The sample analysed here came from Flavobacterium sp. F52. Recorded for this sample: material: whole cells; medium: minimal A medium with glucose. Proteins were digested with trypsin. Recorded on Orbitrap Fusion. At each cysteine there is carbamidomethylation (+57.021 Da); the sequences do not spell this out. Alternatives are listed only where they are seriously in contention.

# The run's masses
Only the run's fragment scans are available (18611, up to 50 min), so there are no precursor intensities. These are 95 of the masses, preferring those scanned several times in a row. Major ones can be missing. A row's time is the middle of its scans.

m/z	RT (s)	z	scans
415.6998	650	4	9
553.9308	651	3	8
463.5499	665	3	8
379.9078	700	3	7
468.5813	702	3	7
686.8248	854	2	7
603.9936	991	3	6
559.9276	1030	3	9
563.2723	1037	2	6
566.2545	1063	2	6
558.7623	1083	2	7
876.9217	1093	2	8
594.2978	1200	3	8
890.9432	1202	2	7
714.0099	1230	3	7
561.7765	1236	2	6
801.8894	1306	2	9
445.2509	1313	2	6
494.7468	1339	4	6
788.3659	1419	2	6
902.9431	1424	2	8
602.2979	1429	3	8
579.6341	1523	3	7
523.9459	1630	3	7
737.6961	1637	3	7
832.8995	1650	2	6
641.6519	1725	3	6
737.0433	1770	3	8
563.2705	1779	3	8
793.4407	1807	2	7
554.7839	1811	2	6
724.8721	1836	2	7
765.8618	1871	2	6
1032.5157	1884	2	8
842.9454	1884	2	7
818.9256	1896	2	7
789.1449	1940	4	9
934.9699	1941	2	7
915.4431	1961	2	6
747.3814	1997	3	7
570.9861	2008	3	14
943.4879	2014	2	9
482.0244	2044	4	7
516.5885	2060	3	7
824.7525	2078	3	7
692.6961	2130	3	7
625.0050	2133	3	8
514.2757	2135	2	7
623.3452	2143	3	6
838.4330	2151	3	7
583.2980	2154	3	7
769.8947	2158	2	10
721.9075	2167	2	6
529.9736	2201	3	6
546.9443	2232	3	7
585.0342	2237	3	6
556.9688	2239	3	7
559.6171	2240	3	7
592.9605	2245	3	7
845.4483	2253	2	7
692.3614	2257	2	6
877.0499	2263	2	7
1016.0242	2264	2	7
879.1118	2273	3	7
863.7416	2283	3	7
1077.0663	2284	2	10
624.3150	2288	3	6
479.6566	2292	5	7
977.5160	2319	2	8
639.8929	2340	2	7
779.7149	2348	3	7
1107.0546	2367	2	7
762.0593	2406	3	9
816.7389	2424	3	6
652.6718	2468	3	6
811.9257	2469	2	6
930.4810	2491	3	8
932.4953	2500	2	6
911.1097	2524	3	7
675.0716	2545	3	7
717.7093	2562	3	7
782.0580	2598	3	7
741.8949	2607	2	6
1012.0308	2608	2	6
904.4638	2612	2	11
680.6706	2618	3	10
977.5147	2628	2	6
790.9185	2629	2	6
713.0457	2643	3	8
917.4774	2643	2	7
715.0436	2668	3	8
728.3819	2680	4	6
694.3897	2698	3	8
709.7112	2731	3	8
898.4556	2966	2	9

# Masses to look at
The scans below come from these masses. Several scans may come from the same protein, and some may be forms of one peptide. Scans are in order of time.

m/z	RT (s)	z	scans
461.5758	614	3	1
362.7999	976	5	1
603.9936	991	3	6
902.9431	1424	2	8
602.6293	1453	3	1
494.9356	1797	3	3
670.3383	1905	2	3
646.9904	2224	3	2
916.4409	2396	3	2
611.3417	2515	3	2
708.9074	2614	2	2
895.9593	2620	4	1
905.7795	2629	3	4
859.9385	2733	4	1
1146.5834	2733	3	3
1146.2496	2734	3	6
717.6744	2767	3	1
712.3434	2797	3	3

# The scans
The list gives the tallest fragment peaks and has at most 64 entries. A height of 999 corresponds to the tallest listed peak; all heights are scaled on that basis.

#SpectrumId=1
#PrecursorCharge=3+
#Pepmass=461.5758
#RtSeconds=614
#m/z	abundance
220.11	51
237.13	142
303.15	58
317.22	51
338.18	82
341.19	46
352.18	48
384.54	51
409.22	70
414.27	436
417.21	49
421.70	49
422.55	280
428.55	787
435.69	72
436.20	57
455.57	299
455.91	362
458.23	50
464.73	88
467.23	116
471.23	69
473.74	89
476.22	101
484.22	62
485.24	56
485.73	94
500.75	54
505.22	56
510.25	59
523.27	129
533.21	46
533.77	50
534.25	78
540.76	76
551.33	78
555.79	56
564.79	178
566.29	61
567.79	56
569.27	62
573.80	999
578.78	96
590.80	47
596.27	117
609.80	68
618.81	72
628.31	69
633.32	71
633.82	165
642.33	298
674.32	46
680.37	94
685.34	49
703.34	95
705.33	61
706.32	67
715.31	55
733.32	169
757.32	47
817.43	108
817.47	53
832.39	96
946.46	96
Ranked matches: {"VHTVEHEHPLGK": 0.99}
From: Penicillin amidase (SAMN02927916_4357, A0ABY0M6V0, Flavobacterium anhuiense)
Annotation:
- 237.13: b2
- 317.22: y3
- 338.18: b3
- 352.18: b6(2+)
- 409.22: y7(2+)
- 414.27: y4
- 428.55: y11(3+)
- 455.57: parent-H2O(3+)
- 455.91: parent-NH3(3+)
- 464.73: y8-H2O(2+)
- 467.23: HTVE internal
- 473.74: y8(2+)
- 476.22: b8-H2O(2+)
- 485.24: b8(2+)
- 523.27: y9(2+)
- 533.21: EHEH internal
- 551.33: y5
- 564.79: y10-H2O(2+)
- 566.29: b5
- 573.80: y10(2+)
- 609.80: b11-H2O(2+)
- 618.81: b11(2+)
- 633.32: y11-H2O(2+)
- 633.82: y11-NH3(2+)
- 642.33: y11(2+)
- 680.37: y6
- 685.34: b6-H2O
- 703.34: b6
- 817.43: y7
- 832.39: b7
- 946.46: y8

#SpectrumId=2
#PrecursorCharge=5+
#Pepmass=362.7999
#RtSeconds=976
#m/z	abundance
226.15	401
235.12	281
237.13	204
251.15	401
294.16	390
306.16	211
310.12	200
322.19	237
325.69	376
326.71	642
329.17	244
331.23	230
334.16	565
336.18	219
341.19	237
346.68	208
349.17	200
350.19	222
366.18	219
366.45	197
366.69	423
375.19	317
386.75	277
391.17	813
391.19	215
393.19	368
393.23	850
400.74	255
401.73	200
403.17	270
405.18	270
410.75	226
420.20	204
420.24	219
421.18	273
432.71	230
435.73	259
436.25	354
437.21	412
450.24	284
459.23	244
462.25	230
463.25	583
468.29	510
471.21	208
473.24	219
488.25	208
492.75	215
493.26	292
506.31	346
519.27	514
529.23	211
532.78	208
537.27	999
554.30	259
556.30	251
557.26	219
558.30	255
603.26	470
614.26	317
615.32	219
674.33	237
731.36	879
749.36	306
Ranked matches: {"SKPHLNIGTIGHVDHGK": 0.90}
From: Elongation factor Tu (tuf, A0A444W185, Flavobacterium anhuiense)
Annotation:
- 341.19: y3
- 346.68: y6(2+)
- 366.18: y7-H2O(2+)
- 375.19: y7(2+)
- 450.24: b4
- 537.27: y5-H2O
- 558.30: y11-H2O(2+)
- 615.32: y12-H2O(2+)
- 674.33: y6-H2O
- 731.36: y7-H2O
- 749.36: y7

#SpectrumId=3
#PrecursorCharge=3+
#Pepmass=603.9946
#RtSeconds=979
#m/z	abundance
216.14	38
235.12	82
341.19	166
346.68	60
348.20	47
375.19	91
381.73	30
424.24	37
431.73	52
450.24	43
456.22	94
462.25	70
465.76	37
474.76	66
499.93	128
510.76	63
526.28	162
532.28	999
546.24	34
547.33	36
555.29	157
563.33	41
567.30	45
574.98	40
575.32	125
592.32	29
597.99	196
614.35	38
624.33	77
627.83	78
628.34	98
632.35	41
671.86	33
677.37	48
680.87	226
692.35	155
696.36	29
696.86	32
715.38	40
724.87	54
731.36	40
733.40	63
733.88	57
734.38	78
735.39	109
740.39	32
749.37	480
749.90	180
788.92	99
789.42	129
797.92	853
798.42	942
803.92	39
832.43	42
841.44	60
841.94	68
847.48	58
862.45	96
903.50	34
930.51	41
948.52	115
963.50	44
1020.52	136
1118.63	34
Same neutral mass as scan 2, in a different charge state and at about the same time. Recurring here: scan 2's b4, y3, y6(2+), y7 and y7(2+).
Ranked matches: {"SKPHLNIGTIGHVDHGK": 0.99}
From: Elongation factor Tu (tuf, A0A444W185, Flavobacterium anhuiense)
Annotation:
- 341.19: y3
- 346.68: y6(2+)
- 348.20: PHL internal
- 375.19: y7(2+)
- 424.24: b8(2+)
- 431.73: y8(2+)
- 450.24: b4
- 456.22: y4
- 462.25: PHLN internal
- 465.76: b9-H2O(2+)
- 474.76: b9(2+)
- 499.93: y14(3+)
- 510.76: y10(2+)
- 532.28: y15(3+)
- 555.29: y5
- 563.33: b5
- 567.30: y11(2+)
- 574.98: y16(3+)
- 575.32: PHLNI internal
- 597.99: parent-H2O(3+)
- 624.33: y12(2+)
- 632.35: PHLNIG internal
- 671.86: y13-H2O(2+)
- 677.37: b6
- 680.87: y13(2+)
- 692.35: y6
- 731.36: y7-H2O
- 735.39: b14(2+)
- 740.39: y14-H2O(2+)
- 749.37: y7
- 788.92: y15-H2O(2+)
- 789.42: y15-H2O(2+)+i
- 797.92: y15(2+)
- 798.42: y15(2+)+i
- 803.92: b15(2+)
- 832.43: b16(2+)
- 847.48: b8
- 862.45: y8
- 930.51: b9-H2O
- 948.52: b9
- 963.50: y9
- 1020.52: y10
- 1118.63: b11

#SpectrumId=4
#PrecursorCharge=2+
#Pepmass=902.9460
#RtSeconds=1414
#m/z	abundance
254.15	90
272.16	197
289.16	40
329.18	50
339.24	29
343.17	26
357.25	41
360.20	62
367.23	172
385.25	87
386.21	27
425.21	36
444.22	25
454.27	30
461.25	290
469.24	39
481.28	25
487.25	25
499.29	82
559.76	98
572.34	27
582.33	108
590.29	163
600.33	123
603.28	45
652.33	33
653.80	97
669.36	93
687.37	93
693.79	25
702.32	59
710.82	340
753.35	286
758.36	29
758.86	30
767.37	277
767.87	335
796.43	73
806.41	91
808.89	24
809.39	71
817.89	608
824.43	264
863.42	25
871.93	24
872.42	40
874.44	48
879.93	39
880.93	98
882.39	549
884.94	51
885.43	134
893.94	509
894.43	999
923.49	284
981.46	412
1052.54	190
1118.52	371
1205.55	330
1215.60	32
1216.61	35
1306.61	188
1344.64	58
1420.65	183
Ranked matches: {"GITINTSHVEYETANR": 0.99}
From: Elongation factor Tu (tuf, A0A444W185, Flavobacterium anhuiense)
Annotation:
- 254.15: b3-H2O
- 272.16: b3
- 289.16: y2
- 329.18: TIN internal
- 343.17: y3-NH3
- 357.25: a4
- 360.20: y3
- 367.23: b4-H2O
- 385.25: b4
- 425.21: TSHV internal
- 444.22: y4-NH3
- 461.25: y4
- 481.28: b5-H2O
- 499.29: b5
- 559.76: y9(2+)
- 572.34: a6
- 582.33: b6-H2O
- 590.29: y5
- 600.33: b6
- 603.28: y10(2+)
- 653.80: y11(2+)
- 669.36: b7-H2O
- 687.37: b7
- 702.32: y12-NH3(2+)
- 710.82: y12(2+)
- 753.35: y6
- 758.36: y13-H2O(2+)
- 758.86: y13-H2O(2+)+i
- 767.37: y13(2+)
- 767.87: y13(2+)+i
- 796.43: a8
- 806.41: b8-H2O
- 808.89: y14-H2O(2+)
- 817.89: y14(2+)
- 824.43: b8
- 874.44: y15(2+)
- 882.39: y7
- 893.94: parent-H2O(2+)
- 894.43: parent-NH3(2+)
- 923.49: b9
- 981.46: y8
- 1052.54: b10
- 1118.52: y9
- 1205.55: y10
- 1215.60: b11
- 1216.61: b11+i
- 1306.61: y11
- 1344.64: b12
- 1420.65: y12

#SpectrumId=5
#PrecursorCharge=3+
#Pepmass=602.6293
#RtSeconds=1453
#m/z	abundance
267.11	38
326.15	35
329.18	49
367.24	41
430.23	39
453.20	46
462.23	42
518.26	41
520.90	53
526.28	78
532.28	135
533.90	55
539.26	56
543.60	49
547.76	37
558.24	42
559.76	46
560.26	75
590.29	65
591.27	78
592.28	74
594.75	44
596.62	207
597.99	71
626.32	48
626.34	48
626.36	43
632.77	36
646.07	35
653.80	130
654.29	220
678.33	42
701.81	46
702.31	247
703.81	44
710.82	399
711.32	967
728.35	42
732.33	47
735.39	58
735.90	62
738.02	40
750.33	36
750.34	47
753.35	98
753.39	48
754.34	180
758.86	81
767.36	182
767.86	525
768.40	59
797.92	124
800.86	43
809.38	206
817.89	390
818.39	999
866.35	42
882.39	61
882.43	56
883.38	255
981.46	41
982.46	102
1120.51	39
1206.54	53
Against scan 4, the neutral mass is about 0.99 Da heavier. Shifted by that mass: scan 4's y4 to 462.23, y5 to 591.27, y6 to 754.34, y7 to 883.38, y8 to 982.46.
Ranked matches: {"GITINTSHVEYETAN(deam)R": 0.95}
From: Elongation factor Tu (tuf, A0A444W185, Flavobacterium anhuiense)
Annotation:
- 329.18: TIN internal
- 367.24: b4-H2O
- 430.23: TINT internal
- 462.23: y4
- 518.26: b10-NH3(2+)
- 560.26: y9(2+)
- 591.27: y5
- 596.62: parent-H2O(3+)
- 654.29: y11(2+)
- 702.31: y12-H2O(2+)
- 711.32: y12(2+)
- 750.34: b14-NH3(2+)
- 754.34: y6
- 758.86: b14(2+)
- 767.86: y13(2+)
- 809.38: y14-H2O(2+)
- 818.39: y14(2+)
- 866.35: y7-NH3
- 883.38: y7
- 982.46: y8
- 1206.54: y10

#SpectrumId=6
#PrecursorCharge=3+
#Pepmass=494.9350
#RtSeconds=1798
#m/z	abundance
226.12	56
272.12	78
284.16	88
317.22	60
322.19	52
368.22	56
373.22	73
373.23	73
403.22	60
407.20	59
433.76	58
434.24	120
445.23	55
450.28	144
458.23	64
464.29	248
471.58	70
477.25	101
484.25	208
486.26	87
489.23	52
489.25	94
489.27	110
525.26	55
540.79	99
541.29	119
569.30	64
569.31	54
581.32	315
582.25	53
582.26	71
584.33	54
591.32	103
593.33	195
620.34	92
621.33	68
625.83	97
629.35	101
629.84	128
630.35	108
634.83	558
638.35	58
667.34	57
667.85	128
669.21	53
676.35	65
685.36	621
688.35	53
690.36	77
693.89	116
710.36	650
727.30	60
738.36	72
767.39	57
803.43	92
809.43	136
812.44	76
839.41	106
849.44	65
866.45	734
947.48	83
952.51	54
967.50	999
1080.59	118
Ranked matches: {"LTSTITGVEMFRK": 0.99}
From: Elongation factor Tu (tuf, A0A444W185, Flavobacterium anhuiense)
Annotation:
- 284.16: b3-H2O
- 403.22: b4
- 450.28: y3
- 484.25: y8(2+)
- 489.27: parent-NH3(3+)
- 540.79: y9(2+)
- 541.29: y9(2+)+i
- 581.32: y4
- 591.32: y10(2+)
- 625.83: y11-H2O(2+)
- 634.83: y11(2+)
- 676.35: y12-H2O(2+)
- 685.36: y12(2+)
- 710.36: y5
- 809.43: y6
- 849.44: y7-NH3
- 866.45: y7
- 967.50: y8
- 1080.59: y9

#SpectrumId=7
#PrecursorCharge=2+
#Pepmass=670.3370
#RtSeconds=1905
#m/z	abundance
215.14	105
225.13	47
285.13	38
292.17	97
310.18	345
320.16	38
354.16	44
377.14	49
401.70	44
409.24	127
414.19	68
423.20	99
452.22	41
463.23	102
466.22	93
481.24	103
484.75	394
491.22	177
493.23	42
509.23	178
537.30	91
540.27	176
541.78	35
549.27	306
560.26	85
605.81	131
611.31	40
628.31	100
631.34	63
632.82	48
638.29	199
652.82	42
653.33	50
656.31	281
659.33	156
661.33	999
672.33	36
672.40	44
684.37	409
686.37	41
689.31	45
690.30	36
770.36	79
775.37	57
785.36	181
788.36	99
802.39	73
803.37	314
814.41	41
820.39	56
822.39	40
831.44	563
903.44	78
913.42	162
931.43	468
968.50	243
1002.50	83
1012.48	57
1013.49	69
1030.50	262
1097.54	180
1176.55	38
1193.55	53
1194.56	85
Ranked matches: {"EIEHFFQVYK": 0.99}
From: Inorganic pyrophosphatase (ppa, A0A444W3E8, Flavobacterium anhuiense)
Annotation:
- 215.14: a2
- 285.13: HF internal
- 310.18: y2
- 354.16: b3-H2O
- 409.24: y3
- 423.20: FFQ internal
- 466.22: b7(2+)
- 481.24: a4
- 484.75: y7(2+)
- 491.22: b4-H2O
- 509.23: b4
- 537.30: y4
- 540.27: y8-H2O(2+)
- 549.27: y8(2+)
- 605.81: y9(2+)
- 628.31: a5
- 638.29: b5-H2O
- 656.31: b5
- 661.33: parent-H2O(2+)
- 684.37: y5
- 775.37: a6
- 785.36: b6-H2O
- 803.37: b6
- 814.41: y6-NH3
- 831.44: y6
- 903.44: a7
- 913.42: b7-H2O
- 931.43: b7
- 968.50: y7
- 1002.50: a8
- 1012.48: b8-H2O
- 1013.49: b8-H2O+i
- 1030.50: b8
- 1097.54: y8
- 1193.55: b9

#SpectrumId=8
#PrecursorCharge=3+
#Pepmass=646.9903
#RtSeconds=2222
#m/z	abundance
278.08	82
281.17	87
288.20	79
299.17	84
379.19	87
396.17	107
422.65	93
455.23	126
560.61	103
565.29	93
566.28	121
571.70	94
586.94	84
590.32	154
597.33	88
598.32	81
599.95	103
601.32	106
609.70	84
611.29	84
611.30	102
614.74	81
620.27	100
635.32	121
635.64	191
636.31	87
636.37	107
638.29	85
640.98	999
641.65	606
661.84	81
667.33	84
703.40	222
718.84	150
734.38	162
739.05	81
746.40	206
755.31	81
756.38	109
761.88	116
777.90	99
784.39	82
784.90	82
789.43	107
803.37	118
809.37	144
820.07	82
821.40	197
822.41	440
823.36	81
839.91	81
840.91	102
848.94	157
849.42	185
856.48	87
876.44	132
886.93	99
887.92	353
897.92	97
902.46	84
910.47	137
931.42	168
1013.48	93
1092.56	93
Compared with scan 7, this peptide measures about 599.29 Da heavier. Shared peaks include scan 7's b6 and b7. Shifted by that mass, divided by the ion's charge: scan 7's y7(2+) to 784.39 (y12(2+) here), y8(2+) to 848.94 (y13(2+) here).
Ranked matches: {"EIEHFFQVYKDLENK": 0.99}
From: Inorganic pyrophosphatase (ppa, A0A444W3E8, Flavobacterium anhuiense)
Annotation:
- 455.23: y7(2+)
- 638.29: b5-H2O
- 640.98: parent-H2O(3+)
- 718.84: b11(2+)
- 746.40: y6
- 784.39: y12(2+)
- 803.37: b6
- 839.91: b13(2+)
- 848.94: y13(2+)
- 887.92: b14-H2O(2+)
- 931.42: b7
- 1013.48: b8-NH3

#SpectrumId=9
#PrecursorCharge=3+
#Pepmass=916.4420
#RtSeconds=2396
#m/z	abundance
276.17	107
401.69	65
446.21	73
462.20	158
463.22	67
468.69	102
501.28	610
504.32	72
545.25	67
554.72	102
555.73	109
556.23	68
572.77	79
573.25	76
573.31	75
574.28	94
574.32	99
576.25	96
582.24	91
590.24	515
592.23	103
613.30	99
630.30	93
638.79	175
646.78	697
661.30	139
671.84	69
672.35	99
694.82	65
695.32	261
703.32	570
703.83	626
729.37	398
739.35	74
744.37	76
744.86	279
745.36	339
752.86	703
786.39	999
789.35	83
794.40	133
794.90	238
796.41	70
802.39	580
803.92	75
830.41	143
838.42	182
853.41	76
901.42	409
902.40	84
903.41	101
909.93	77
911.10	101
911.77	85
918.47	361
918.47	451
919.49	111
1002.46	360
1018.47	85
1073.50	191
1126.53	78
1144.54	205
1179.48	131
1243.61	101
Ranked matches: {"NM(ox)VTGAAQM(ox)DGAILVVAATDGPMPQTR": 0.99}
From: Elongation factor Tu (tuf, A0A444W185, Flavobacterium anhuiense)
Annotation:
- 276.17: y2
- 462.20: b4
- 501.28: y4
- 572.77: y11(2+)
- 613.30: y12-H2O(2+)
- 661.30: b7
- 671.84: y13(2+)
- 729.37: y6
- 786.39: y7
- 789.35: b8
- 901.42: y8
- 1002.46: y9
- 1073.50: y10
- 1126.53: y11-H2O
- 1144.54: y11
- 1179.48: b12
- 1243.61: y12

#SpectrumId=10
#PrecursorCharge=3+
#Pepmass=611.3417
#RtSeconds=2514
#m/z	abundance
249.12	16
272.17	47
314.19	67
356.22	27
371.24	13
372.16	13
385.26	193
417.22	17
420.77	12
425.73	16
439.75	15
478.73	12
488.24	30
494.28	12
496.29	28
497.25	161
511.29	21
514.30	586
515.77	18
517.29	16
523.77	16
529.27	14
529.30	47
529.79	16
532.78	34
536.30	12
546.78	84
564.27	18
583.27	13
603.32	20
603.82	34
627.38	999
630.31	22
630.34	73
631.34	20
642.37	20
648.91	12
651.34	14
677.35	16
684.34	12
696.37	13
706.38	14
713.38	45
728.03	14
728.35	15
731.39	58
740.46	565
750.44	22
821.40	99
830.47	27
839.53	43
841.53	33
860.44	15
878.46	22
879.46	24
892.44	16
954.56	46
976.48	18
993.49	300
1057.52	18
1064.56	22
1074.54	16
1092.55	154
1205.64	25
Ranked matches: {"TADKLTTFDVLIEIPR": 0.99}
From: Inorganic pyrophosphatase (ppa, A0A444W3E8, Flavobacterium anhuiense)
Annotation:
- 249.12: TF internal
- 272.17: y2
- 314.19: y5(2+)
- 356.22: LIE internal
- 385.26: y3
- 488.24: b9-H2O(2+)
- 496.29: y4-H2O
- 497.25: b9(2+)
- 514.30: y4
- 529.30: b5
- 546.78: b10(2+)
- 603.32: b11(2+)
- 627.38: y5
- 630.34: b6
- 713.38: b7-H2O
- 731.39: b7
- 740.46: y6
- 830.47: y14(2+)
- 839.53: y7
- 878.46: b8
- 879.46: b8+i
- 954.56: y8
- 993.49: b9
- 1064.56: a10
- 1074.54: b10-H2O
- 1092.55: b10
- 1205.64: b11

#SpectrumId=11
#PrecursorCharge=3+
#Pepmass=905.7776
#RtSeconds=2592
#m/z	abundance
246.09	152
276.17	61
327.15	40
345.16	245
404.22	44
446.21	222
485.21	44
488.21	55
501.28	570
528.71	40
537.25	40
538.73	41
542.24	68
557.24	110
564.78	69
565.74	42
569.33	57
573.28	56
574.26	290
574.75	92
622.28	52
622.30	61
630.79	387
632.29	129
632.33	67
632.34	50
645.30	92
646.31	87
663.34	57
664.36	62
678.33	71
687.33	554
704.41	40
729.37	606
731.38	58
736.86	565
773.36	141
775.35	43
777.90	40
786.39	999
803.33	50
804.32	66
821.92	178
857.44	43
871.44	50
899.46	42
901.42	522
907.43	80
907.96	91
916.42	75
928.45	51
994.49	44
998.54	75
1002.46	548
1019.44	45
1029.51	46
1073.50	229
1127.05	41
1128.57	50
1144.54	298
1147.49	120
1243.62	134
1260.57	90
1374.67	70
Against scan 9, this peptide measures about 31.99 Da lighter. Recurring here: that scan's y4, y6, y7, y8, y9, y10, y11 and y12. Shifted by that mass: scan 9's b12 to 1147.49.
Ranked matches: {"NMVTGAAQMDGAILVVAATDGPMPQTR": 0.99}
From: Elongation factor Tu (tuf, A0A444W185, Flavobacterium anhuiense)
Annotation:
- 246.09: b2
- 276.17: y2
- 327.15: b3-H2O
- 345.16: b3
- 404.22: y3
- 446.21: b4
- 485.21: b5-H2O
- 501.28: y4
- 537.25: y10(2+)
- 557.24: b6-NH3
- 574.26: b6
- 622.30: y12(2+)
- 632.33: y5
- 645.30: b7
- 663.34: y13-NH3(2+)
- 729.37: y6
- 773.36: b8
- 786.39: y7
- 901.42: y8
- 1002.46: y9
- 1019.44: b10
- 1073.50: y10
- 1127.05: y23-NH3(2+)
- 1144.54: y11
- 1147.49: b12
- 1243.62: y12
- 1260.57: b13

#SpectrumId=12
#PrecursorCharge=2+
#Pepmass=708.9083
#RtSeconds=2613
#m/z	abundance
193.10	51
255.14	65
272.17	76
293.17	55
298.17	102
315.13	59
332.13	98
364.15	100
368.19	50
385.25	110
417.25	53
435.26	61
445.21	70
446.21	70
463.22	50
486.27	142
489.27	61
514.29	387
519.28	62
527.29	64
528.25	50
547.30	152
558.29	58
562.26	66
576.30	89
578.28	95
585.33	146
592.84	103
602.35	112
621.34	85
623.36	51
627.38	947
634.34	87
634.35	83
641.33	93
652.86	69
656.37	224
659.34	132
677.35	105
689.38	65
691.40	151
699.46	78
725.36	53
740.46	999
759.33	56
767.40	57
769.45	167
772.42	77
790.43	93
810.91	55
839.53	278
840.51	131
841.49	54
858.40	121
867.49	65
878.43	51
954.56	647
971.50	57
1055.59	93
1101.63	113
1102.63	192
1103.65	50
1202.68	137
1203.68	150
Relative to scan 10, this peptide measures about 415.20 Da lighter. Shared peaks include that scan's y2, y3, y4, y5, y6, y7 and y8. Moved by the same mass: that scan's b9 to 578.28 (b5 here), b10 to 677.35 (b6 here), b11 to 790.43 (b7 here).
Ranked matches: {"LTTFDVLIEIPR": 0.99}
From: Inorganic pyrophosphatase (ppa, A0A444W3E8, Flavobacterium anhuiense)
Annotation:
- 255.14: y2-NH3
- 272.17: y2
- 298.17: b3-H2O
- 364.15: TFD internal
- 385.25: y3
- 463.22: TFDV internal
- 514.29: y4
- 578.28: b5
- 592.84: y10-H2O(2+)
- 627.38: y5
- 659.34: b6-H2O
- 677.35: b6
- 740.46: y6
- 772.42: b7-H2O
- 790.43: b7
- 839.53: y7
- 954.56: y8
- 1101.63: y9
- 1202.68: y10
- 1203.68: y10+i
Apparently also in the isolation window: AMEIGADAVLVNTAIAVAGNPK [z=3] - b3 332.13, b4 445.21, y5 486.27, y6 585.33, y7 656.37, b8 759.33, y8 769.45, b9 858.40

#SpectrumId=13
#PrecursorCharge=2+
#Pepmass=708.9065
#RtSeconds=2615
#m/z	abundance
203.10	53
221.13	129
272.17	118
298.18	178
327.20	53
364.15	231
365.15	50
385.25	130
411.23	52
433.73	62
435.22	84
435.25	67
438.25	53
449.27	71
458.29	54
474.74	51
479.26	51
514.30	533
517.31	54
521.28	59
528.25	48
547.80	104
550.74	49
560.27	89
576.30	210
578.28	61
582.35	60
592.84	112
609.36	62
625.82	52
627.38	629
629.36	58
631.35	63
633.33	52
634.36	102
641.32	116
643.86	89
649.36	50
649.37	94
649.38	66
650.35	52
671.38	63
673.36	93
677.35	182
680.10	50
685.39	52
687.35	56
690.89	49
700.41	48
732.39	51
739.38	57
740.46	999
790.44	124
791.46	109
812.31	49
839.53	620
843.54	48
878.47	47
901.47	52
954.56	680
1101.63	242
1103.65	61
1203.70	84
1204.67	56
Same precursor as scan 12 and at about the same time. The peaks in common include scan 12's y2, y3, y4, y5, y6, y7, y8 and y9.
Ranked matches: {"LTTFDVLIEIPR": 0.99}
From: Inorganic pyrophosphatase (ppa, A0A444W3E8, Flavobacterium anhuiense)
Annotation:
- 272.17: y2
- 298.18: b3-H2O
- 364.15: TFD internal
- 385.25: y3
- 514.30: y4
- 560.27: b5-H2O
- 578.28: b5
- 592.84: y10-H2O(2+)
- 627.38: y5
- 677.35: b6
- 740.46: y6
- 790.44: b7
- 839.53: y7
- 954.56: y8
- 1101.63: y9

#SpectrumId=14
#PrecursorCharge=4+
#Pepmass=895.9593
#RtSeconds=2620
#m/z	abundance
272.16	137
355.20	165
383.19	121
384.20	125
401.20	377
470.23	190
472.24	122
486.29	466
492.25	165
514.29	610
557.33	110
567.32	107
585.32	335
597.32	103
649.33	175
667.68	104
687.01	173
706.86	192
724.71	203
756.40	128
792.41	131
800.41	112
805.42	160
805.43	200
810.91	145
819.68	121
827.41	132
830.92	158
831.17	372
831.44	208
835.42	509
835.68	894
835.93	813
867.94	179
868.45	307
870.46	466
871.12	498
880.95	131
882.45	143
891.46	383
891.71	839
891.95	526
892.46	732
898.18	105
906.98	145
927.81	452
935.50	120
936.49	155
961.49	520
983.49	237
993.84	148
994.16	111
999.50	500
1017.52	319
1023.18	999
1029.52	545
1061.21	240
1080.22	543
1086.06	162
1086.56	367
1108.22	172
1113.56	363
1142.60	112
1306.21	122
Ranked matches: {"IETGVANTGDPVEIIGMGAEKLTSTITGVEM(ox)FRK": 0.60}
From: Elongation factor Tu (tuf, A0A444W185, Flavobacterium anhuiense), if the peptide is right
Annotation:
- 383.19: b4-H2O
- 401.20: b4
- 492.25: y8(2+)
- 597.32: y4
- 805.43: y14-NH3(2+)
- 835.42: y32(4+)
- 835.68: y32(4+)+i
- 835.93: y32(4+)+2i
- 882.45: y7
- 891.46: parent-H2O(4+)
- 891.71: parent-NH3(4+)
- 891.95: parent-NH3(4+)+i
- 983.49: y8
- 999.50: y18-NH3(2+)
- 1113.56: y32(3+)

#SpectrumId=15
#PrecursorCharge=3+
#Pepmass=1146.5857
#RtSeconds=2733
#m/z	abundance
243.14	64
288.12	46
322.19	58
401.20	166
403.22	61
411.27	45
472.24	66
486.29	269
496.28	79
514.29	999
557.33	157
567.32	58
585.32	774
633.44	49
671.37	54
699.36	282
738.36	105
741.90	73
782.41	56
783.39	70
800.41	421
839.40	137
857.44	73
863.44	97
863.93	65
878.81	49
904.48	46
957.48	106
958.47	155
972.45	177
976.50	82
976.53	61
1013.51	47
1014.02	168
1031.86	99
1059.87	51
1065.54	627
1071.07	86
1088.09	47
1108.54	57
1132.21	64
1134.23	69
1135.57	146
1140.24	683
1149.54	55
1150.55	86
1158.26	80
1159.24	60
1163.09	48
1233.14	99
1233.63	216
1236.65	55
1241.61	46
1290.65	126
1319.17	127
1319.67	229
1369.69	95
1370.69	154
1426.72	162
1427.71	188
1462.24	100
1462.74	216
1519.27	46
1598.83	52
Ranked matches: {"IETGVANTGDPVEIIGMGAEKLTSTITGVEMFR at M+1": 0.50, "IETGVAN(deam)TGDPVEIIGMGAEKLTSTITGVEMFR": 0.05}
Deamidation and a 13C precursor both add about 1 Da.
From: Elongation factor Tu (tuf, A0A444W185, Flavobacterium anhuiense), if the peptide is right
Annotation (top candidate):
- 243.14: b2
- 322.19: y2
- 401.20: b4
- 738.36: y6
- 741.90: y13(2+)
- 839.40: y7
- 1031.86: y30(3+)
- 1065.54: y31(3+)
- 1140.24: parent-H2O(3+)
- 1241.61: y11
- 1290.65: b26-H2O(2+)
- 1369.69: b28-H2O(2+)

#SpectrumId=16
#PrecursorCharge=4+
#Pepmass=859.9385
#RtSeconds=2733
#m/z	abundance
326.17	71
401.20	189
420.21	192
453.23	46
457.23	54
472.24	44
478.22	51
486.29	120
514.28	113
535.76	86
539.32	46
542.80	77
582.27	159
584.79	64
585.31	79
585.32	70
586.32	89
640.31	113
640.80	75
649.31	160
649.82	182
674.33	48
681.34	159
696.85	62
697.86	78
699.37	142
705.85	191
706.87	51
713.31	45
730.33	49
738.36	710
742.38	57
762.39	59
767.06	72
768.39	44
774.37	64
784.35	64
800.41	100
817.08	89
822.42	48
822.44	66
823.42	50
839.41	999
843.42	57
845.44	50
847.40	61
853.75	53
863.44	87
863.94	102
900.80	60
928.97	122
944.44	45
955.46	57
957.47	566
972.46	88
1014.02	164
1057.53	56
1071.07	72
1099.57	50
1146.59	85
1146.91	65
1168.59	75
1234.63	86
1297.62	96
Ranked matches: {"IETGVANTGDPVEIIGMGAEKLTSTITGVEMFR": 0.60}
From: Elongation factor Tu (tuf, A0A444W185, Flavobacterium anhuiense), if the peptide is right
Annotation:
- 326.17: b3-H2O
- 401.20: b4
- 420.21: y7(2+)
- 453.23: y3
- 582.27: y4
- 681.34: y5
- 738.36: y6
- 768.39: b8-H2O
- 839.41: y7
- 843.42: b9
- 955.46: y18-H2O(2+)
- 1234.63: b25-NH3(2+)

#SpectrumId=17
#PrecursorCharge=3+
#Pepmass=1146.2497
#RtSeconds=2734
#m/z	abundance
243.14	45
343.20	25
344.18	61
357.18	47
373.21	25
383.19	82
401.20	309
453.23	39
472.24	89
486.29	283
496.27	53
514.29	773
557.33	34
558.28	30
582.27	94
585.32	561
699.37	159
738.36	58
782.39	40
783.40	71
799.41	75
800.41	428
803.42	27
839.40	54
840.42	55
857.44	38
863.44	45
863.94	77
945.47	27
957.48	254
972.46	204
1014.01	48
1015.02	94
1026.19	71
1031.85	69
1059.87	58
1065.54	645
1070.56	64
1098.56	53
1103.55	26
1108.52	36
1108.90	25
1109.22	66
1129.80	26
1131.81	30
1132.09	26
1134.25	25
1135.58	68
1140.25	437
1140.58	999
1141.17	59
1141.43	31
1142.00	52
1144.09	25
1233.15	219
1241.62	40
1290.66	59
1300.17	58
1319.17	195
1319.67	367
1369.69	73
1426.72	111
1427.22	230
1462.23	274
Ranked matches: {"IETGVANTGDPVEIIGMGAEKLTSTITGVEMFR": 0.90}
From: Elongation factor Tu (tuf, A0A444W185, Flavobacterium anhuiense)
Annotation:
- 243.14: b2
- 344.18: b3
- 373.21: a4
- 383.19: b4-H2O
- 401.20: b4
- 453.23: y3
- 582.27: y4
- 738.36: y6
- 839.40: y7
- 1031.85: y30(3+)
- 1065.54: y31(3+)
- 1098.56: b22(2+)
- 1140.25: parent-H2O(3+)
- 1140.58: y10
- 1241.62: y11
- 1290.66: b26-H2O(2+)
- 1369.69: b28-H2O(2+)

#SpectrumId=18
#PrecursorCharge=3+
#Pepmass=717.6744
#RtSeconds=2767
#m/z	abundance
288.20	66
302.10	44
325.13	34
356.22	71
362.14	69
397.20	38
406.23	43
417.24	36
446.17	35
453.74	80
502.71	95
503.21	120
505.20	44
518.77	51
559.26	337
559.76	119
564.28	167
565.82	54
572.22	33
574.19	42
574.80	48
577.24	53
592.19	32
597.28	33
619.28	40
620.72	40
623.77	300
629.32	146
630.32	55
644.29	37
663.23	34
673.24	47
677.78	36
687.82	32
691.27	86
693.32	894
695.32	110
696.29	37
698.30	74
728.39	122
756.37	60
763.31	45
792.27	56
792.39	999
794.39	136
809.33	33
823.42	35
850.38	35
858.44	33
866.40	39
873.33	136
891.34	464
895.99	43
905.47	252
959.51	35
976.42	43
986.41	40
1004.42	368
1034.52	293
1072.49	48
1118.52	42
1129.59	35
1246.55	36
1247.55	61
Ranked matches: {"VDM(ox)VDDAELLELVEM(ox)EIR": 0.99}
From: Elongation factor Tu (tuf, A0A444W185, Flavobacterium anhuiense)
Annotation:
- 288.20: y2
- 302.10: DDA internal
- 356.22: ELL internal
- 362.14: b3
- 417.24: y3
- 564.28: y4
- 629.32: y5-CH4SO
- 673.24: b6-H2O
- 691.27: b6
- 693.32: y5
- 698.30: b7-CH4SO
- 728.39: y6-CH4SO
- 792.39: y6
- 873.33: b8-H2O
- 891.34: b8
- 905.47: y7
- 986.41: b9-H2O
- 1004.42: b9
- 1034.52: y8
- 1129.59: y9-H2O
- 1246.55: b11

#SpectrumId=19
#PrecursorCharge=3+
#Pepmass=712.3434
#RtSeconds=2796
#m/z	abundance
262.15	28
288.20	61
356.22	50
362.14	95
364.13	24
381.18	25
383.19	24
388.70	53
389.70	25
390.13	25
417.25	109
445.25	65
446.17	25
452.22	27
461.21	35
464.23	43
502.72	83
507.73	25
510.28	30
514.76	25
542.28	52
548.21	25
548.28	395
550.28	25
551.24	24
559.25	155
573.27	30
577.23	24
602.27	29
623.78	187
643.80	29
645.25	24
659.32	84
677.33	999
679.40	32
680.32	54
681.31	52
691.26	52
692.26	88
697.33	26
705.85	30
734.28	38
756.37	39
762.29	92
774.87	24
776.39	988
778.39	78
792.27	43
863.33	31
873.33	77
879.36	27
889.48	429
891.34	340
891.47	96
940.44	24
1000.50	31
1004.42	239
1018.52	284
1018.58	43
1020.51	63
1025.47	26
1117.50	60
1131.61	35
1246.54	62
Relative to scan 18, the neutral mass is about 15.99 Da lighter. Recurring here: scan 18's b3, b6, b8, b9, b11, y2 and y3. Moved by the same mass: scan 18's y4 to 548.28, y5 to 677.33, y6 to 776.39, y7 to 889.48, y8 to 1018.52.
Ranked matches: {"VDM(ox)VDDAELLELVEMEIR": 0.99}
From: Elongation factor Tu (tuf, A0A444W185, Flavobacterium anhuiense)
Annotation:
- 288.20: y2
- 356.22: ELL internal
- 362.14: b3
- 388.70: y6(2+)
- 390.13: EME internal
- 417.25: y3
- 445.25: y7(2+)
- 461.21: b4
- 548.28: y4
- 659.32: y5-H2O
- 677.33: y5
- 691.26: b6
- 762.29: b7
- 776.39: y6
- 873.33: b8-H2O
- 889.48: y7
- 891.34: b8
- 1000.50: y8-H2O
- 1004.42: b9
- 1018.52: y8
- 1117.50: b10
- 1131.61: y9
- 1246.54: b11

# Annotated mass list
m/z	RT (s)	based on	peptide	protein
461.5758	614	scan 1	VHTVEHEHPLGK	Penicillin amidase (A0ABY0M6V0)
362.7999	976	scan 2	SKPHLNIGTIGHVDHGK	tuf
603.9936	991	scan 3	SKPHLNIGTIGHVDHGK	tuf
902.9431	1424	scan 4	GITINTSHVEYETANR	tuf
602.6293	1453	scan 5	GITINTSHVEYETAN(deam)R	tuf
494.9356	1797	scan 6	LTSTITGVEMFRK	tuf
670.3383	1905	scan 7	EIEHFFQVYK	ppa
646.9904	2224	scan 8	EIEHFFQVYKDLENK	ppa
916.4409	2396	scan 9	NM(ox)VTGAAQM(ox)DGAILVVAATDGPMPQTR	tuf
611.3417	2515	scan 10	TADKLTTFDVLIEIPR	ppa
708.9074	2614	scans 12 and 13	LTTFDVLIEIPR	ppa
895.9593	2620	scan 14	IETGVANTGDPVEIIGMGAEKLTSTITGVEM(ox)FRK (uncertain)	tuf, if the peptide is right
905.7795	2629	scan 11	NMVTGAAQMDGAILVVAATDGPMPQTR	tuf
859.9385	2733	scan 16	IETGVANTGDPVEIIGMGAEKLTSTITGVEMFR (uncertain)	tuf, if the peptide is right
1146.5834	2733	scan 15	IETGVANTGDPVEIIGMGAEKLTSTITGVEMFR at M+1 (uncertain)	tuf, if the peptide is right
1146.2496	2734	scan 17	IETGVANTGDPVEIIGMGAEKLTSTITGVEMFR	tuf
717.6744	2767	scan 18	VDM(ox)VDDAELLELVEM(ox)EIR	tuf
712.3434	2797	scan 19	VDM(ox)VDDAELLELVEMEIR	tuf

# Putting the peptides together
- Scans 2, 3, 4, 5, 6, 9, 11, 17, 18 and 19: 6 peptides of Elongation factor Tu (tuf, A0A444W185, Flavobacterium anhuiense). These scans cover residues 9-25, 60-75, 91-117, 138-155 and 232-265 of its 395 residues. Scans 14, 15 and 16 may belong here too.
- Scans 7, 8, 10, 12 and 13: 4 peptides of Inorganic pyrophosphatase (ppa, A0A444W3E8, Flavobacterium anhuiense). These scans cover residues 2-17 and 124-138 of its 176 residues.